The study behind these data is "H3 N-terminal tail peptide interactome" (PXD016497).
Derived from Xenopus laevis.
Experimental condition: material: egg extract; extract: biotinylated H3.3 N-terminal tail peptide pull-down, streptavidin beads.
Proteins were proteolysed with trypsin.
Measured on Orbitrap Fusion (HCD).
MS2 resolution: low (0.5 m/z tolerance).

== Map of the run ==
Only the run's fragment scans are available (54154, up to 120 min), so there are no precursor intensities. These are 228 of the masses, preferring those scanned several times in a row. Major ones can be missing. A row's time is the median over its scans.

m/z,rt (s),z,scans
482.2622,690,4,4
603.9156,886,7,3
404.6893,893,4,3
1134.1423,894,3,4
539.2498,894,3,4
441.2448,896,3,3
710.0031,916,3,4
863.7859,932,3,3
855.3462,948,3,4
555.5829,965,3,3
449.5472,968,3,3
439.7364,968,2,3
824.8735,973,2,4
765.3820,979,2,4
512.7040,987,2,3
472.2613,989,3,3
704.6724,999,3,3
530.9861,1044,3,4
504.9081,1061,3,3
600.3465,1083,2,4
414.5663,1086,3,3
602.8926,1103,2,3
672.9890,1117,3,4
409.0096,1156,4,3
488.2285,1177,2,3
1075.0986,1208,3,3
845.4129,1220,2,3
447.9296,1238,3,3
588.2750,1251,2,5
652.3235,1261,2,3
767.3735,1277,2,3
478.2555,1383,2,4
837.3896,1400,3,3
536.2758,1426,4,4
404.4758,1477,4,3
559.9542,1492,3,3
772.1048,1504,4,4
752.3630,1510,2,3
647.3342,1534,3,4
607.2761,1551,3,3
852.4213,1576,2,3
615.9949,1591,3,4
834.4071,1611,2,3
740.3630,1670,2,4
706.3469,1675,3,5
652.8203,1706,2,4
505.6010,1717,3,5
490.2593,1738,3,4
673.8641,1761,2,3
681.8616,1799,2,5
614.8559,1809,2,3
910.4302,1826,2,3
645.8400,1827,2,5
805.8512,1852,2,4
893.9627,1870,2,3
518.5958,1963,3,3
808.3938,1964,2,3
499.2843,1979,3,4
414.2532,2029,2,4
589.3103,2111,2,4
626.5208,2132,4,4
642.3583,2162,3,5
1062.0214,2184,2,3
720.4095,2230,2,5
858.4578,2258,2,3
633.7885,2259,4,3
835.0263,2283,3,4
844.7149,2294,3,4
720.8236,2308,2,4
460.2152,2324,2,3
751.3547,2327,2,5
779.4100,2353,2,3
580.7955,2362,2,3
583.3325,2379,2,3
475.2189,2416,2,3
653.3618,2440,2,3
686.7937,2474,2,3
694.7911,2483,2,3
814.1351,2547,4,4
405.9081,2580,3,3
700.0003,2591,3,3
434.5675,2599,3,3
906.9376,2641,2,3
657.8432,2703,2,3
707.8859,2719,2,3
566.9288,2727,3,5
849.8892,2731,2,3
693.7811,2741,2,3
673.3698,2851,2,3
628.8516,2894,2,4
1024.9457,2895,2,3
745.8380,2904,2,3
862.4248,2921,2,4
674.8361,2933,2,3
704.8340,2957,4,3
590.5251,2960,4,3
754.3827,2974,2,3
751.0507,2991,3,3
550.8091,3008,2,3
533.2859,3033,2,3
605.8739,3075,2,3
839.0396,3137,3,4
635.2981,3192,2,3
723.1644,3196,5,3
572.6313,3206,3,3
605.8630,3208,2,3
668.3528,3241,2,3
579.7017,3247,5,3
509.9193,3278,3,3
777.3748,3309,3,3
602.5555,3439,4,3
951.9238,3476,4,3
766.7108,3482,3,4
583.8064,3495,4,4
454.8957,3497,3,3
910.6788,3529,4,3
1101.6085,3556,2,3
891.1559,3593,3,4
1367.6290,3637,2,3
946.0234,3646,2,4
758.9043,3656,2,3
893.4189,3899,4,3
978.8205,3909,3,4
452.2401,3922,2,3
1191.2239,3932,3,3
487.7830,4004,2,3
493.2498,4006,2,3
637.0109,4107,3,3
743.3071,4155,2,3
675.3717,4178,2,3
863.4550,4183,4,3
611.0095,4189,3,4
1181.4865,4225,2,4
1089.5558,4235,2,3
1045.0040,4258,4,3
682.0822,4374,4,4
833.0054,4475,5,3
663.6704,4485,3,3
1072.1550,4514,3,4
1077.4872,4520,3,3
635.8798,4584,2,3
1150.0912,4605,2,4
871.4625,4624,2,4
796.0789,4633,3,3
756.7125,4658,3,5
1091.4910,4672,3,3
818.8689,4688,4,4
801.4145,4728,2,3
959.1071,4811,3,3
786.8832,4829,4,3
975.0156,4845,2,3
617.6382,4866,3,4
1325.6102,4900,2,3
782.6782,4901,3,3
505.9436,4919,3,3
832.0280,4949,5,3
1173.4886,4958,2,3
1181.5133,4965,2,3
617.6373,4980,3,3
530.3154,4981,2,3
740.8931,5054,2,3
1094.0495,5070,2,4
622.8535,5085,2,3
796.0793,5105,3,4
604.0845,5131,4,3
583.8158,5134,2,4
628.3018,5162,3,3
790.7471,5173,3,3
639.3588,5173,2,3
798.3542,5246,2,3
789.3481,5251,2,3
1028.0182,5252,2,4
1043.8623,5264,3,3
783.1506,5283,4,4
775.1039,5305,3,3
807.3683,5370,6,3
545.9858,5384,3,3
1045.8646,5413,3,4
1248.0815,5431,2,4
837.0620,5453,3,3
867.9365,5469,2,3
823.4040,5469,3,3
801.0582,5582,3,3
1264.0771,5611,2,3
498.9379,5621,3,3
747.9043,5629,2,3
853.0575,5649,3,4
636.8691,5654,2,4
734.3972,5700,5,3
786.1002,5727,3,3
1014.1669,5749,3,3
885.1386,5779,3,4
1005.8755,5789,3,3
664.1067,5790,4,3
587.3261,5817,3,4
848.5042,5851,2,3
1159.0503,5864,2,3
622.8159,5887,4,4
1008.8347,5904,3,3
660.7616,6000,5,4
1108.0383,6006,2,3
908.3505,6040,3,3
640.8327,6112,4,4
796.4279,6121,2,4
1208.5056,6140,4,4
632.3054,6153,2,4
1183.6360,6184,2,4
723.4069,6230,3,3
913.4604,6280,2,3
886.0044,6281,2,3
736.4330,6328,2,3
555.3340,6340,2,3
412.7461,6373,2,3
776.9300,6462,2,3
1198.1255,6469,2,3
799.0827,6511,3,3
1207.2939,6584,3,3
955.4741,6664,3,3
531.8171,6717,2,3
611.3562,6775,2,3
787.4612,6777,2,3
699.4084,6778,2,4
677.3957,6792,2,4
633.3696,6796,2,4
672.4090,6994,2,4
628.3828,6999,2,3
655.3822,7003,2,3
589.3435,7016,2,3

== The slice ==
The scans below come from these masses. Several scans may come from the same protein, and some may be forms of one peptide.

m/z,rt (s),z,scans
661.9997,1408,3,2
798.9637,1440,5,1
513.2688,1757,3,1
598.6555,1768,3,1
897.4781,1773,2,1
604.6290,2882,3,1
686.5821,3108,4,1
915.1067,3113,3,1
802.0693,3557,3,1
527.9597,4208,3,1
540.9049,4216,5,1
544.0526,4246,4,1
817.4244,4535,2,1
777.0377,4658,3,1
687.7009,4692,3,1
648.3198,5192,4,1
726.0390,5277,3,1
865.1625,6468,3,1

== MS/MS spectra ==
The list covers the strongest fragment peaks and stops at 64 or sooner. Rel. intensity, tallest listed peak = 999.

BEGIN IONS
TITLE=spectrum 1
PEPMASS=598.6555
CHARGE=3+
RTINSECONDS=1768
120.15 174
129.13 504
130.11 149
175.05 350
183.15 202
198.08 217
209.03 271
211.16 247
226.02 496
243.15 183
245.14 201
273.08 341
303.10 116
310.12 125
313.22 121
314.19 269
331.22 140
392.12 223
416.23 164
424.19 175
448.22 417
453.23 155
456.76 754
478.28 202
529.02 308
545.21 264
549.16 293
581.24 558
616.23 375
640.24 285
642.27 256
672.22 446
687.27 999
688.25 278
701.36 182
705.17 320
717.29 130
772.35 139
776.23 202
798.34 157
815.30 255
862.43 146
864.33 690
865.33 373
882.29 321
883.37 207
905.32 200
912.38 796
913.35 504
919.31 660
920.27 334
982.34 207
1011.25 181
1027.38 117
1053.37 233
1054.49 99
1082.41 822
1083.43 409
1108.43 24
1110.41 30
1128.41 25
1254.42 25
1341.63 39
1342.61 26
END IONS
Ranking:
1. NKPIVNTDPQAAELQR 0.99
Source protein: Chromosome-associated kinesin KIF4 (kif4, Q91784)
What each peak is: 175.05: y(1), 226.02: b(2)-NH3, 243.15: b(2), 273.08: y(4)++, 303.10: y(2), 416.23: y(3), 453.23: b(4), 456.76: y(8)++, 545.21: y(4), 616.23: y(5), 687.27: y(6), 688.25: y(6) iso1, 776.23: y(14)++, 798.34: y(7)-NH3, 815.30: y(7), 864.33: b(8)-H2O, 865.33: b(8)-H2O iso1, 882.29: b(8), 883.37: b(8) iso1, 912.38: y(8), 913.35: y(8) iso1, 1027.38: y(9), 1110.41: y(10)-H2O, 1128.41: y(10), 1341.63: y(12), 1342.61: y(12) iso1

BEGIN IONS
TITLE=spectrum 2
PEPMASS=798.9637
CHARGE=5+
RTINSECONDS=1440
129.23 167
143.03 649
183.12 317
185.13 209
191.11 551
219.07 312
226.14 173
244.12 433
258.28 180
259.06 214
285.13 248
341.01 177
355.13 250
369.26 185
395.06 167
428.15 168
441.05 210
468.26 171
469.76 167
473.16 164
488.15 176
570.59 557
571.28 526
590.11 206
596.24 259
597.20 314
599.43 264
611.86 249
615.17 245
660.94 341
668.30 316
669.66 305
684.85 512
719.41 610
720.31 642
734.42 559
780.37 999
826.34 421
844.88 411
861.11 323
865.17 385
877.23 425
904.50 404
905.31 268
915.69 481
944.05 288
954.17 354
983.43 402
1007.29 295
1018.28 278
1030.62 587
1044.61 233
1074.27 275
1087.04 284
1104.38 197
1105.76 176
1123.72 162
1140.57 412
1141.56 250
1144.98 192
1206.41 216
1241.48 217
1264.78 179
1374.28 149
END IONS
Ranking:
1. SMSPIQEEAASDDTEEVHTHENDPSNPGATEQGKKPK 0.90
Source protein: Poly(A)-specific ribonuclease PARN (parn, Q90ZA1)
What each peak is: 191.11: a(2), 219.07: b(2), 226.14: y(2)-H2O, 244.12: y(2), 355.13: y(3)-NH3, 488.15: a(5), 915.69: y(8), 954.17: y(26)+++, 983.43: y(27)+++ or b(27)+++, 1018.28: y(19)++, 1030.62: y(29)+++, 1044.61: b(10), 1140.57: y(11), 1141.56: y(11) iso1

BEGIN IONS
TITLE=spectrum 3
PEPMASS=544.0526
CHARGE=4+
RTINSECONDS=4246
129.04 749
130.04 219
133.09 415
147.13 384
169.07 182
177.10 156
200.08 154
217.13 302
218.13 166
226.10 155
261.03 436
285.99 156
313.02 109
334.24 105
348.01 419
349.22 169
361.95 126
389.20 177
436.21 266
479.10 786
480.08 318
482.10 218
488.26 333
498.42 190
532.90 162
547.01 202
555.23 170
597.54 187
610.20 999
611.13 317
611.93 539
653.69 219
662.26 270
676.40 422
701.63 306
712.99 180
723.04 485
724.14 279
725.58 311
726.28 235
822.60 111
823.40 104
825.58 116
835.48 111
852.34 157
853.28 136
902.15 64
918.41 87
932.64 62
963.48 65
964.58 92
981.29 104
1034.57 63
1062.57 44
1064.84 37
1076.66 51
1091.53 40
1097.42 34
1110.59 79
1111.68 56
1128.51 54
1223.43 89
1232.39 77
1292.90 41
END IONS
Ranking:
1. KFLVHNIKELEVLMMSNK 0.99
Source protein: 60S ribosomal protein L32 (XELAEV_18023939mg, A0A974D5Y4)
What each peak is: 129.04: y(1)-H2O, 147.13: y(1), 261.03: y(2), 313.02: b(5)++, 348.01: y(3), 389.20: b(3), 479.10: y(4), 480.08: y(4) iso1, 488.26: b(4), 532.90: y(9)++, 555.23: b(9)++, 597.54: y(10)++, 610.20: y(5), 611.13: y(5) iso1, 611.93: b(10)++, 676.40: b(11)++, 725.58: b(12)++, 852.34: b(7), 963.48: b(8)-NH3, 1091.53: b(9)-H2O

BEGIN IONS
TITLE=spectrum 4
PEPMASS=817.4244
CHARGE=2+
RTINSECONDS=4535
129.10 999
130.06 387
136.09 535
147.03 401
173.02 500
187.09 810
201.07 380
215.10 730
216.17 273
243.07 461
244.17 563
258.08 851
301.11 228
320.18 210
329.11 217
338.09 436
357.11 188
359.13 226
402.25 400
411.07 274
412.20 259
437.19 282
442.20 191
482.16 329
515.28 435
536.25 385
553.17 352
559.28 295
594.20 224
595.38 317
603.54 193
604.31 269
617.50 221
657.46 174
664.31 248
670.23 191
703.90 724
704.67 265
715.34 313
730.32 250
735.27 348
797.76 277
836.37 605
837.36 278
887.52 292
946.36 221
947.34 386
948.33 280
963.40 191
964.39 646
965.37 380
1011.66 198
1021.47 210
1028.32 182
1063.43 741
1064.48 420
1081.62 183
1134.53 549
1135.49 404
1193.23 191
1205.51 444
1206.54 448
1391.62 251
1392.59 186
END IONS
Ranking:
1. ELGEAAVQTAQFLEK 0.99
Source protein: Chromosome-associated kinesin KIF4 (kif4, Q91784)
What each peak is: 129.10: y(1)-H2O, 147.03: y(1), 215.10: a(2), 243.07: b(2), 411.07: b(4)-H2O, 482.16: b(5)-H2O, 536.25: y(4), 553.17: b(6)-H2O, 594.20: y(11)-H2O++, 603.54: y(11)++, 664.31: y(5), 670.23: b(7), 735.27: y(6), 836.37: y(7), 837.36: y(7) iso1, 946.36: y(8)-H2O, 964.39: y(8), 965.37: y(8) iso1, 1063.43: y(9), 1064.48: y(9) iso1, 1134.53: y(10), 1135.49: y(10) iso1, 1205.51: y(11), 1391.62: y(13), 1392.59: y(13) iso1

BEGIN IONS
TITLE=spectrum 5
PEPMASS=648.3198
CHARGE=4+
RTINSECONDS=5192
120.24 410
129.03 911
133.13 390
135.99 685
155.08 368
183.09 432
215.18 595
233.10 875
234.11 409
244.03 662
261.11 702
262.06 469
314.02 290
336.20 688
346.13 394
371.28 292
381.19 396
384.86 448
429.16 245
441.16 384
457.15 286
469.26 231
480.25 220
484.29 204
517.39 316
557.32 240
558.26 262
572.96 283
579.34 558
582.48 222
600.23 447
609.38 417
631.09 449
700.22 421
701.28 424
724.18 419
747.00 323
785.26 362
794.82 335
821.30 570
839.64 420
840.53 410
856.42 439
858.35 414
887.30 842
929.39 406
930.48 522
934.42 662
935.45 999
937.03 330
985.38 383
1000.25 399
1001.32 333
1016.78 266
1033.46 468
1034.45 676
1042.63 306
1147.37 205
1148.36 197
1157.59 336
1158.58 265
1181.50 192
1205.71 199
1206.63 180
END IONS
Ranking:
1. KIEIEDGAELTDEFLYDEVHPK 0.99
Source protein: Twinfilin-2-B (twf2-b, Q640W2) (or a close relative)
What each peak is: 129.03: y(1)-H2O, 135.99: imm(Y), 244.03: y(2), 371.28: b(3), 381.19: y(3), 429.16: b(8)++, 480.25: y(4), 484.29: b(4), 572.96: y(14)-H2O+++, 600.23: b(11)++, 609.38: y(5), 724.18: y(6), 747.00: y(12)++, 785.26: b(7), 856.42: b(8), 887.30: y(7), 934.42: b(16)++, 985.38: b(9), 1000.25: y(8), 1147.37: y(9), 1181.50: b(11)-H2O

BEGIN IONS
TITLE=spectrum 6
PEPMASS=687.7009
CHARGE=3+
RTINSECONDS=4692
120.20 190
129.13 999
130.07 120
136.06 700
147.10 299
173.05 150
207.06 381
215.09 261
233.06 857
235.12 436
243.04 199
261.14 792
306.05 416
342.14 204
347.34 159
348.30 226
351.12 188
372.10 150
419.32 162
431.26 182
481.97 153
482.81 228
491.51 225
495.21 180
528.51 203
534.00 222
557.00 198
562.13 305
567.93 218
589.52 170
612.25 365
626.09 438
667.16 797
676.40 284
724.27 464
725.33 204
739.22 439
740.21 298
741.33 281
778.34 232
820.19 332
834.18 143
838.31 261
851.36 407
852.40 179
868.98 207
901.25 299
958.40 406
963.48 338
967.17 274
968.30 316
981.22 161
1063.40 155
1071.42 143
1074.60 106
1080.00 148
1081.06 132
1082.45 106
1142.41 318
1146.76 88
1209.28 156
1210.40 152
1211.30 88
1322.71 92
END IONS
Ranking:
1. FLVHNIKELEVLMM[Oxidation]SNK 0.90
2. FLVHNIKELEVLM[Oxidation]MSNK 0.10
The doubt is over which residue is modified.
Source protein: 60S ribosomal protein L32 (XELAEV_18023939mg, A0A974D5Y4)
What each peak is (best match): 129.13: y(1)-H2O, 147.10: y(1), 233.06: a(2), 243.04: b(2)-H2O or y(2)-H2O, 261.14: y(2) or b(2), 306.05: b(5)++, 342.14: b(3)-H2O, 348.30: y(3), 491.51: b(8)++, 495.21: y(4), 567.93: y(14)+++, 612.25: b(10)++, 626.09: y(5), 724.27: b(6), 725.33: b(6) iso1, 739.22: y(6), 838.31: y(7), 851.36: y(14)++, 901.25: y(15)++ or b(15)++, 958.40: b(16)++, 967.17: y(8), 1063.40: y(9)-NH3, 1209.28: y(10), 1322.71: b(11)

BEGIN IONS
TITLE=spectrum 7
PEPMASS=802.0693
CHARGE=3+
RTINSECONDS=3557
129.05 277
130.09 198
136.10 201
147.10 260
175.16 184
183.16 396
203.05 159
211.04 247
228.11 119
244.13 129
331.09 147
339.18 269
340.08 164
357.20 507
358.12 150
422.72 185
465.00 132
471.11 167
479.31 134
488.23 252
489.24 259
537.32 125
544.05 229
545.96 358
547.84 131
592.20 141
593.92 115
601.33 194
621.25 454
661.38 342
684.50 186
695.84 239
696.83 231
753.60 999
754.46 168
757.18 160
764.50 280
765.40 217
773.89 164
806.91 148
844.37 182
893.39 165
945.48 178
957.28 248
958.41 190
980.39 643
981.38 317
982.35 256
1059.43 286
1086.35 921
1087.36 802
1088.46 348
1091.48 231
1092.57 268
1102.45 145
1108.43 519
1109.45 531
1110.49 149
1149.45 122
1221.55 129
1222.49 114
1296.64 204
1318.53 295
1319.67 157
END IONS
Ranking:
1. MAQNDRQLEPIQSEYLNNIK 0.99
Source protein: Chromosome-associated kinesin KIF4 (kif4, Q91784)
What each peak is: 129.05: y(1)-H2O, 136.10: imm(Y), 147.10: y(1), 203.05: b(2), 331.09: b(3), 422.72: b(7)++, 471.11: y(4)-NH3, 479.31: b(8)++, 488.23: y(4), 592.20: b(10)++, 601.33: y(5), 764.50: y(6), 844.37: b(7), 893.39: y(7), 957.28: b(8), 958.41: b(8) iso1, 980.39: y(8), 981.38: y(8) iso1, 1086.35: b(9), 1087.36: b(9) iso1, 1091.48: y(9)-NH3, 1092.57: y(18)-H2O++, 1108.43: y(9), 1221.55: y(10), 1222.49: y(10) iso1, 1296.64: b(11), 1318.53: y(11), 1319.67: y(11) iso1

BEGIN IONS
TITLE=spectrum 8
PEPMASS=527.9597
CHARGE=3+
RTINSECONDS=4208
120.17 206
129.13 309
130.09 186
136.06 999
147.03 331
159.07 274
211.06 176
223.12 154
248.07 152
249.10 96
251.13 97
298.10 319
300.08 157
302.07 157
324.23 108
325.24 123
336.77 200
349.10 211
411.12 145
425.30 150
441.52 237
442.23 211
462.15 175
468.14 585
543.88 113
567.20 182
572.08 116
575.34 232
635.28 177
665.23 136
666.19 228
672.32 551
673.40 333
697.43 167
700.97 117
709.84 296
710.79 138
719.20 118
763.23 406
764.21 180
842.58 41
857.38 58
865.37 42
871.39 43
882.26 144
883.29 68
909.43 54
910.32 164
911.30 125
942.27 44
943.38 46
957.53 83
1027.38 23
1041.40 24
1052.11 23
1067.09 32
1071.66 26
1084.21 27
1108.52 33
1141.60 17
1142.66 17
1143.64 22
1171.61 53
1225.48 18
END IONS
Ranking:
1. YSLRDQFPLLTTK 0.99
Source protein: Thymidylate synthase (tyms.L, A1L2V6)
What each peak is: 129.13: y(1)-H2O, 136.06: imm(Y), 147.03: y(1), 248.07: y(2), 251.13: b(2), 336.77: y(6)++, 349.10: y(3), 462.15: y(4), 575.34: y(5), 635.28: b(5), 666.19: y(11)++, 672.32: y(6), 700.97: y(12)-H2O++, 763.23: b(6), 764.21: b(6) iso1, 910.32: b(7)

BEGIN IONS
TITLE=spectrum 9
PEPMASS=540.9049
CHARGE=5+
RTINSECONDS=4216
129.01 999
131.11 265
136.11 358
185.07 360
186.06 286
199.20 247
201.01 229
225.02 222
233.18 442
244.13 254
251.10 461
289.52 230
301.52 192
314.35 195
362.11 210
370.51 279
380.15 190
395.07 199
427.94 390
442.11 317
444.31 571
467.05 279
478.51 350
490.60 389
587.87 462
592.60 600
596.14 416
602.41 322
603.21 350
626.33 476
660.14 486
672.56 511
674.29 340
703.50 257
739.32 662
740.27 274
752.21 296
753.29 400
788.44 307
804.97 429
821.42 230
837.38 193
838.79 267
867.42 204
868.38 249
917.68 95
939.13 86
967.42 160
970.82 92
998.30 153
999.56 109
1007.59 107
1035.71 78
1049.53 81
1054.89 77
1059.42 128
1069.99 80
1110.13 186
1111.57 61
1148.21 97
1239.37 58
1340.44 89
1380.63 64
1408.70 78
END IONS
Ranking:
1. HLESEVGVLQKEKEELILALHSAK 0.90
Source protein: Chromosome-associated kinesin KIF4 (kif4, Q91784)
What each peak is: 129.01: y(1)-H2O, 201.01: y(2)-NH3, 251.10: b(2), 362.11: b(3)-H2O, 380.15: b(3), 442.11: y(4), 467.05: b(4), 596.14: b(5), 626.33: y(6), 739.32: y(7), 740.27: y(7) iso1, 752.21: b(7), 804.97: y(14)++, 868.38: b(15)++

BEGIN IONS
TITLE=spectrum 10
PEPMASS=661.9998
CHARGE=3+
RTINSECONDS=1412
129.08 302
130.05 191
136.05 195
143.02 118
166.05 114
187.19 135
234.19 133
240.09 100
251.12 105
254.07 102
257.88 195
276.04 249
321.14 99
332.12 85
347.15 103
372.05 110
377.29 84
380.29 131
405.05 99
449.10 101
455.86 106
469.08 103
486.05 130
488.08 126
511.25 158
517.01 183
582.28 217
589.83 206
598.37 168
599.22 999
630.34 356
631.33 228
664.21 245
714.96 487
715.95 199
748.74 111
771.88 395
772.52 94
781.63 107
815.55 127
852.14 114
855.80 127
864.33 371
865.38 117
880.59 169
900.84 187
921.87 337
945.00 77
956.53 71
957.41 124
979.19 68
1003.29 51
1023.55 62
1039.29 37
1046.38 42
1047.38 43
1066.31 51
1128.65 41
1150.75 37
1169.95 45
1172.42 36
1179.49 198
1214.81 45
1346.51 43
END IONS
Ranking:
1. AADGQLSSQSESLGPQRPR 0.90
Source protein: WD repeat-containing protein 44 (wdr44.S, A0A974H5Y7)
What each peak is: 143.02: b(2), 240.09: b(3)-H2O, 254.07: y(2)-H2O, 455.86: y(8)++, 511.25: y(9)-H2O++, 714.96: y(13)++ or b(15)++, 771.88: y(14)++, 864.33: y(16)++, 921.87: y(17)++, 957.41: y(18)++

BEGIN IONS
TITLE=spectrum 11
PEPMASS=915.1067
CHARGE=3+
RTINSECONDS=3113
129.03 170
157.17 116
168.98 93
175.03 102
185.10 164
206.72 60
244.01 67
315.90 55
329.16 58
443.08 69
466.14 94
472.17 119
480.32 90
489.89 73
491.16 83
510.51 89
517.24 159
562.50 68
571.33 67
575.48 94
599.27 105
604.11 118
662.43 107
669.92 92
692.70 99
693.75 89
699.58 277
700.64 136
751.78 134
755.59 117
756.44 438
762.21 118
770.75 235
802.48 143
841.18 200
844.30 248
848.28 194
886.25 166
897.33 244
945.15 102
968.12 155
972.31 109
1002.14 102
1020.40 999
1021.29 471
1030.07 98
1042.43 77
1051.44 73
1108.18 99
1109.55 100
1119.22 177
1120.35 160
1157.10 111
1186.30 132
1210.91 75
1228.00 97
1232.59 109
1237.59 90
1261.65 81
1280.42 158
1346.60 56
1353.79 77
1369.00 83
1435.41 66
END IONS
Ranking:
1. LASTGGSEHGAYEHNIVPLQTDFSGR 0.90
Source protein: Integrator complex subunit 14 (ints14.S, A0A1L8GSI6)
What each peak is: 157.17: a(2) or y(1)-H2O, 175.03: y(1), 185.10: b(2), 466.14: y(4), 575.48: b(17)+++, 699.58: b(14)++, 756.44: b(15)++, 897.33: b(10), 1020.40: y(9), 1021.29: y(9) iso1, 1186.30: y(22)++, 1232.59: y(11), 1280.42: y(24)++, 1346.60: y(12)

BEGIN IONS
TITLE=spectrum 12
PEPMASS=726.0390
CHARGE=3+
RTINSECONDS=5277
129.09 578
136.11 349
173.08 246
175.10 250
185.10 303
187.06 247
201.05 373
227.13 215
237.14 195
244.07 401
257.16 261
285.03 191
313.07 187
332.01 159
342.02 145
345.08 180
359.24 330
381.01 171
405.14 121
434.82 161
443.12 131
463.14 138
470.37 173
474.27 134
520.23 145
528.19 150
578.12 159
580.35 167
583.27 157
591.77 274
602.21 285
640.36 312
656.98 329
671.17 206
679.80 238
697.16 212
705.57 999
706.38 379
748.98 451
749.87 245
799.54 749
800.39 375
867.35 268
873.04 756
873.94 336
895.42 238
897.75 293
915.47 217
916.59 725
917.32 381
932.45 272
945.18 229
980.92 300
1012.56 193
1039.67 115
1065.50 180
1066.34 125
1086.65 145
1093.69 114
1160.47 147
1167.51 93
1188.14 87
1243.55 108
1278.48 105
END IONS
Ranking:
1. TDQSFTSPPPRDFLLDIAR 0.99
Source protein: Transcription initiation factor TFIID subunit 9B (XELAEV_18042294mg, A0A974C3T5)
What each peak is: 175.10: y(1), 345.08: b(3), 359.24: y(3), 474.27: y(4), 656.98: y(11)++, 705.57: y(12)++, 748.98: y(13)++, 799.54: y(14)++, 873.04: y(15)++, 916.59: y(16)++, 980.92: y(17)++

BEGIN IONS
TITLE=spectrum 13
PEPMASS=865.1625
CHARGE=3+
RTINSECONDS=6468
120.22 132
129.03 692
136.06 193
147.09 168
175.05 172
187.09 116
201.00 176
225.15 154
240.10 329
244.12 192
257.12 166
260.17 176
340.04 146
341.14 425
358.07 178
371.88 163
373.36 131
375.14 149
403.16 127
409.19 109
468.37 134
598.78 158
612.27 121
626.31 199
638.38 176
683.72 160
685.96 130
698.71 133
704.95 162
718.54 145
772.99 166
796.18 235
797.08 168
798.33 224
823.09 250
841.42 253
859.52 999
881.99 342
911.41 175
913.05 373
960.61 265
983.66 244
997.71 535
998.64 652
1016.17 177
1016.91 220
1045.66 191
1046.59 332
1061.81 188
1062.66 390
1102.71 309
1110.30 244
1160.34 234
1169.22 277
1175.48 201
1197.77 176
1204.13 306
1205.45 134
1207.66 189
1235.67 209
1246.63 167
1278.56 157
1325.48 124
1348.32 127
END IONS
Ranking:
1. QQTLQGLSFPLRPQAEEAILLLK 0.99
Source protein: Twinfilin-2-B (twf2-b, Q640W2)
What each peak is: 120.22: imm(F), 129.03: y(1)-H2O or b(2)++, 147.09: y(1), 240.10: b(2)-NH3, 257.12: b(2), 260.17: y(2), 341.14: b(3)-NH3, 358.07: b(3), 373.36: y(3), 468.37: y(4)-H2O, 638.38: b(6)-H2O, 796.18: y(14)++, 798.33: b(14)++, 859.52: precursor-H2O+++, 913.05: y(16)++, 997.71: b(18)++ or y(18)++, 1045.66: b(19)-H2O++, 1160.34: y(21)-H2O++, 1169.22: y(21)++

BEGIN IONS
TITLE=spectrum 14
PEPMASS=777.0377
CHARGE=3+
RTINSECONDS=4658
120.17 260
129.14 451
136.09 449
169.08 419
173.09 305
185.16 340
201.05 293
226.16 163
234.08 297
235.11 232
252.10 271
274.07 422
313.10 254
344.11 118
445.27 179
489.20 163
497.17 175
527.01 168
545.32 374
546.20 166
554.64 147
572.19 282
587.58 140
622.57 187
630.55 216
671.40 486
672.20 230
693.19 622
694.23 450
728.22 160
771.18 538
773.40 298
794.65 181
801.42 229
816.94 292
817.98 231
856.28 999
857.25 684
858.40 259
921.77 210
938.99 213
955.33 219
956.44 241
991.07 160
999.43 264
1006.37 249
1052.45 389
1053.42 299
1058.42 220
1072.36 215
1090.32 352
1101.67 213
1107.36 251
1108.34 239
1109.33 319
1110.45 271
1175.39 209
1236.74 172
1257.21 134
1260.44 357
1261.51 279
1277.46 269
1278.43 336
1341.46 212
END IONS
Ranking:
1. QGFSTREEGDLGPVYGFQWR 0.99
Source protein: Thymidylate synthase (tyms.L, A1L2V6)
What each peak is: 120.17: imm(F), 136.09: imm(Y), 344.11: y(2)-NH3, 489.20: y(3), 545.32: b(10)-H2O++, 554.64: b(10)++, 693.19: y(5), 771.18: precursor-H2O+++, 856.28: y(6), 857.25: y(6) iso1, 955.33: y(7), 999.43: y(17)++, 1052.45: y(8), 1053.42: y(8) iso1, 1072.36: y(18)++, 1107.36: b(10), 1109.33: y(9), 1110.45: y(9) iso1, 1277.46: b(12)

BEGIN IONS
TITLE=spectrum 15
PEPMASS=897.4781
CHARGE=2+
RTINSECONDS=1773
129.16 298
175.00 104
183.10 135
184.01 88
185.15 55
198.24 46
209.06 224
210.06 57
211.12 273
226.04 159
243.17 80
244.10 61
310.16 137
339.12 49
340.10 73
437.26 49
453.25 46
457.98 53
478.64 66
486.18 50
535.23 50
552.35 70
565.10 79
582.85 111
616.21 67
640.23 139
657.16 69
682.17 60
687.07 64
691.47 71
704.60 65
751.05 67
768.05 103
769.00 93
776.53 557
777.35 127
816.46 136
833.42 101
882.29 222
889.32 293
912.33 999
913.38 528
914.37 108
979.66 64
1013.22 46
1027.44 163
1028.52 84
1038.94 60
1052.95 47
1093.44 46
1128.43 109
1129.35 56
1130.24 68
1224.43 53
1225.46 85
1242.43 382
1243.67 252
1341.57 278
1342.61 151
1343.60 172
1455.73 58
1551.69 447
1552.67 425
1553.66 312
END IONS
Same neutral mass as scan 1, at another charge and at about the same time. Shared peaks include that scan's b(8), y(1), y(5), y(8), y(9), y(10), y(12) and y(14)++.
Ranking:
1. NKPIVNTDPQAAELQR 0.98
Source protein: Chromosome-associated kinesin KIF4 (kif4, Q91784)
What each peak is: 175.00: y(1), 226.04: b(2)-NH3, 243.17: b(2), 340.10: b(3), 453.25: b(4), 535.23: b(5)-NH3, 552.35: b(5), 616.21: y(5), 776.53: y(14)++, 882.29: b(8), 889.32: precursor-NH3++, 912.33: y(8), 913.38: y(8) iso1, 1027.44: y(9), 1028.52: y(9) iso1, 1128.43: y(10), 1129.35: y(10) iso1, 1224.43: y(11)-H2O, 1225.46: y(11)-NH3, 1242.43: y(11), 1341.57: y(12), 1342.61: y(12) iso1, 1551.69: y(14), 1552.67: y(14) iso1

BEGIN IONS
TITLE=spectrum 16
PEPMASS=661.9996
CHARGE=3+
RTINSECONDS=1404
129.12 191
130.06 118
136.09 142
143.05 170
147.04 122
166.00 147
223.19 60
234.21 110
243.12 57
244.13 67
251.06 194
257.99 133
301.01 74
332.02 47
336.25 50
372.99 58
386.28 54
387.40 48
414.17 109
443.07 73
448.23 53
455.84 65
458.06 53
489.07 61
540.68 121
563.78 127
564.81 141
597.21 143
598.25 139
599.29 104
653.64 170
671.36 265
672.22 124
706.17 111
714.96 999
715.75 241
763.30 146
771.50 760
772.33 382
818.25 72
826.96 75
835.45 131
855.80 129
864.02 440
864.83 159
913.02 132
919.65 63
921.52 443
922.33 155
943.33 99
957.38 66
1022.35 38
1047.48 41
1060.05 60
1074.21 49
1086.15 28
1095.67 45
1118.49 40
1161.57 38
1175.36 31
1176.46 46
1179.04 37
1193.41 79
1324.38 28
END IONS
The same precursor as scan 10 and at about the same time. Recurring here: that scan's b(2), y(8)++, y(14)++, y(16)++ and y(17)++.
Ranking:
1. AADGQLSSQSESLGPQRPR 0.99
Source protein: WD repeat-containing protein 44 (wdr44.S, A0A974H5Y7)
What each peak is: 143.05: b(2), 257.99: b(3), 443.07: b(5), 455.84: y(8)++, 563.78: y(10)++, 671.36: y(12)++, 714.96: y(13)++ or b(15)++, 771.50: y(14)++, 835.45: y(15)++, 864.02: y(16)++, 921.52: y(17)++, 1161.57: b(12)

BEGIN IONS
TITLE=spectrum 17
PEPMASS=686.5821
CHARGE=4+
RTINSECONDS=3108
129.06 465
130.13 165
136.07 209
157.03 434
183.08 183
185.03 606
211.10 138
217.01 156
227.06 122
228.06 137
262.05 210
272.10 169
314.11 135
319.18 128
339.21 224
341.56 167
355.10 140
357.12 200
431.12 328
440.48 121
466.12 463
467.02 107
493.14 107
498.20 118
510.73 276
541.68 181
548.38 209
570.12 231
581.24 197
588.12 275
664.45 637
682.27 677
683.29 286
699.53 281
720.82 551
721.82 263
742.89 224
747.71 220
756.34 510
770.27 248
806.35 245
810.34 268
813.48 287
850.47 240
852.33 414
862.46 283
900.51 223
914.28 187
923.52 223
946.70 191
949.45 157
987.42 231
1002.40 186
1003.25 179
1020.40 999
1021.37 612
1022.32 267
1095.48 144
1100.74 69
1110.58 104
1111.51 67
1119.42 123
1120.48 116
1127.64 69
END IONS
Same neutral mass as scan 11, in a different charge state and at about the same time. Shared peaks include that scan's b(2), b(14)++, b(15)++, y(4) and y(9).
Ranking:
1. LASTGGSEHGAYEHNIVPLQTDFSGR 0.99
Source protein: Integrator complex subunit 14 (ints14.S, A0A1L8GSI6)
What each peak is: 136.07: imm(Y), 157.03: a(2) or y(1)-H2O, 185.03: b(2), 272.10: b(3), 319.18: y(3), 341.56: y(6)++, 355.10: b(4)-H2O, 466.12: y(4), 467.02: y(4) iso1, 510.73: y(9)++, 581.24: y(5), 682.27: y(6), 683.29: y(6) iso1, 699.53: b(14)++, 756.34: b(15)++, 810.34: y(7), 862.46: b(17)++, 923.52: y(8), 1002.40: y(9)-H2O, 1020.40: y(9), 1021.37: y(9) iso1, 1119.42: y(10)

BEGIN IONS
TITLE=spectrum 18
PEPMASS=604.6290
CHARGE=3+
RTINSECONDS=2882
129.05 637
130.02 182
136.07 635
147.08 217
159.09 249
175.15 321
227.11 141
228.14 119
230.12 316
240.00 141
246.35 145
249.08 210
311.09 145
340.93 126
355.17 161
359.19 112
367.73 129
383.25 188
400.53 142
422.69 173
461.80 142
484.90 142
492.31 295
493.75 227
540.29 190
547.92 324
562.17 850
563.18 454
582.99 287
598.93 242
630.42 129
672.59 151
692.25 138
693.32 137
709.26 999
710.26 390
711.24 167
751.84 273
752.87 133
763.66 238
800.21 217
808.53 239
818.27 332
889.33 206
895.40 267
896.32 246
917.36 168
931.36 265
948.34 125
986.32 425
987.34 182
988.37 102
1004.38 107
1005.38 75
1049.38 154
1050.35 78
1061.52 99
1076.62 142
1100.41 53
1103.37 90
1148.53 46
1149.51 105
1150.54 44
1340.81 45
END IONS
Ranking:
1. EDRTGTGTVSVFGMQAR 0.99
Source protein: Thymidylate synthase (tyms.L, A1L2V6)
What each peak is: 175.15: y(1), 355.17: y(6)++, 359.19: b(7)++, 493.75: b(10)-H2O++, 547.92: y(10)++, 562.17: y(5), 598.93: precursor-H2O+++, 692.25: y(6)-NH3, 709.26: y(6), 710.26: y(6) iso1, 818.27: b(8), 895.40: y(8), 917.36: b(9), 1004.38: b(10), 1005.38: b(10) iso1, 1103.37: b(11)

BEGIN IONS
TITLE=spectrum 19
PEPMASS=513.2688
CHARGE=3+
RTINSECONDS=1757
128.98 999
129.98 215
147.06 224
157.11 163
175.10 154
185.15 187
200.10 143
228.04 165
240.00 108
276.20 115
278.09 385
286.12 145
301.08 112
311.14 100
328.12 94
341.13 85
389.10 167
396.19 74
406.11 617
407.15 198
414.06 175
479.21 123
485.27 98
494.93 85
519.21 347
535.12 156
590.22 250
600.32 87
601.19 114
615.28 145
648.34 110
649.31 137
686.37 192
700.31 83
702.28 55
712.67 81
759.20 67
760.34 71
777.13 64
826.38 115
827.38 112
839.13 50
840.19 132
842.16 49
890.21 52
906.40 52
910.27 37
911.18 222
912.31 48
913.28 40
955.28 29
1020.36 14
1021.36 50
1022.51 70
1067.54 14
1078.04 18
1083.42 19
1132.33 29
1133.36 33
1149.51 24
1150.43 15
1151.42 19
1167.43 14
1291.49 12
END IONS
Ranking:
1. LKFQDEEIEKMK 0.99
Source protein: Chromosome-associated kinesin KIF4 (kif4, Q91784)
What each peak is: 128.98: y(1)-H2O, 147.06: y(1), 278.09: y(2), 341.13: y(8)+++, 389.10: b(3) or y(6)++, 406.11: y(3), 407.15: y(3) iso1, 535.12: y(4), 615.28: b(5)-NH3, 648.34: y(5), 712.67: y(11)++, 759.20: y(6)-H2O, 760.34: y(6)-NH3, 890.21: b(7), 906.40: y(7), 1021.36: y(8), 1149.51: y(9), 1150.43: y(9) iso1

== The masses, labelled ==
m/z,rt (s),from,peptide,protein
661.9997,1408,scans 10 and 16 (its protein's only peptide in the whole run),AADGQLSSQSESLGPQRPR,wdr44.S (rests on one peptide)
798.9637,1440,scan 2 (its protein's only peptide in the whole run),SMSPIQEEAASDDTEEVHTHENDPSNPGATEQGKKPK,parn (rests on one peptide)
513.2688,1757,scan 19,LKFQDEEIEKMK,kif4
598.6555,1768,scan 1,NKPIVNTDPQAAELQR,kif4
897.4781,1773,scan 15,NKPIVNTDPQAAELQR,kif4
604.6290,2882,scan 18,EDRTGTGTVSVFGMQAR,tyms.L
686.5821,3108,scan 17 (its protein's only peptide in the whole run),LASTGGSEHGAYEHNIVPLQTDFSGR,ints14.S (rests on one peptide)
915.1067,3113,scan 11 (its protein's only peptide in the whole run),LASTGGSEHGAYEHNIVPLQTDFSGR,ints14.S (rests on one peptide)
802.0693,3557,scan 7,MAQNDRQLEPIQSEYLNNIK,kif4
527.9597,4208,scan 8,YSLRDQFPLLTTK,tyms.L
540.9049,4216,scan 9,HLESEVGVLQKEKEELILALHSAK,kif4
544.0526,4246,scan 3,KFLVHNIKELEVLMMSNK,60S ribosomal protein L32 (A0A974D5Y4)
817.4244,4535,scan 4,ELGEAAVQTAQFLEK,kif4
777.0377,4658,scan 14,QGFSTREEGDLGPVYGFQWR,tyms.L
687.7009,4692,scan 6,FLVHNIKELEVLMM[Oxidation]SNK (site uncertain),60S ribosomal protein L32 (A0A974D5Y4)
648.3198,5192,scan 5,KIEIEDGAELTDEFLYDEVHPK,twf2-b (or a close relative)
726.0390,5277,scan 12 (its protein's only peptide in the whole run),TDQSFTSPPPRDFLLDIAR,Transcription initiation factor TFIID subunit 9B (A0A974C3T5) (rests on one peptide)
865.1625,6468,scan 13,QQTLQGLSFPLRPQAEEAILLLK,twf2-b

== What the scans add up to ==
- Scans 1, 4, 7, 9, 15 and 19: 5 peptides of Chromosome-associated kinesin KIF4 (kif4, Q91784). These scans cover residues 339-354, 406-420, 546-589 and 970-981 of its 1226 residues.
- Scans 3 and 6: 2 peptides of 60S ribosomal protein L32 (XELAEV_18023939mg, A0A974D5Y4). These scans cover residues 108-125 of its 167 residues.
- Scans 5 and 13: 2 peptides of Twinfilin-2-B (twf2-b, Q640W2). These scans cover residues 172-194 and 294-315 of its 349 residues. 1 of the peptides could also come from a close relative.
- Scans 8, 14 and 18: 3 peptides of Thymidylate synthase (tyms.L, A1L2V6). These scans cover residues 44-73 and 117-136 of its 309 residues.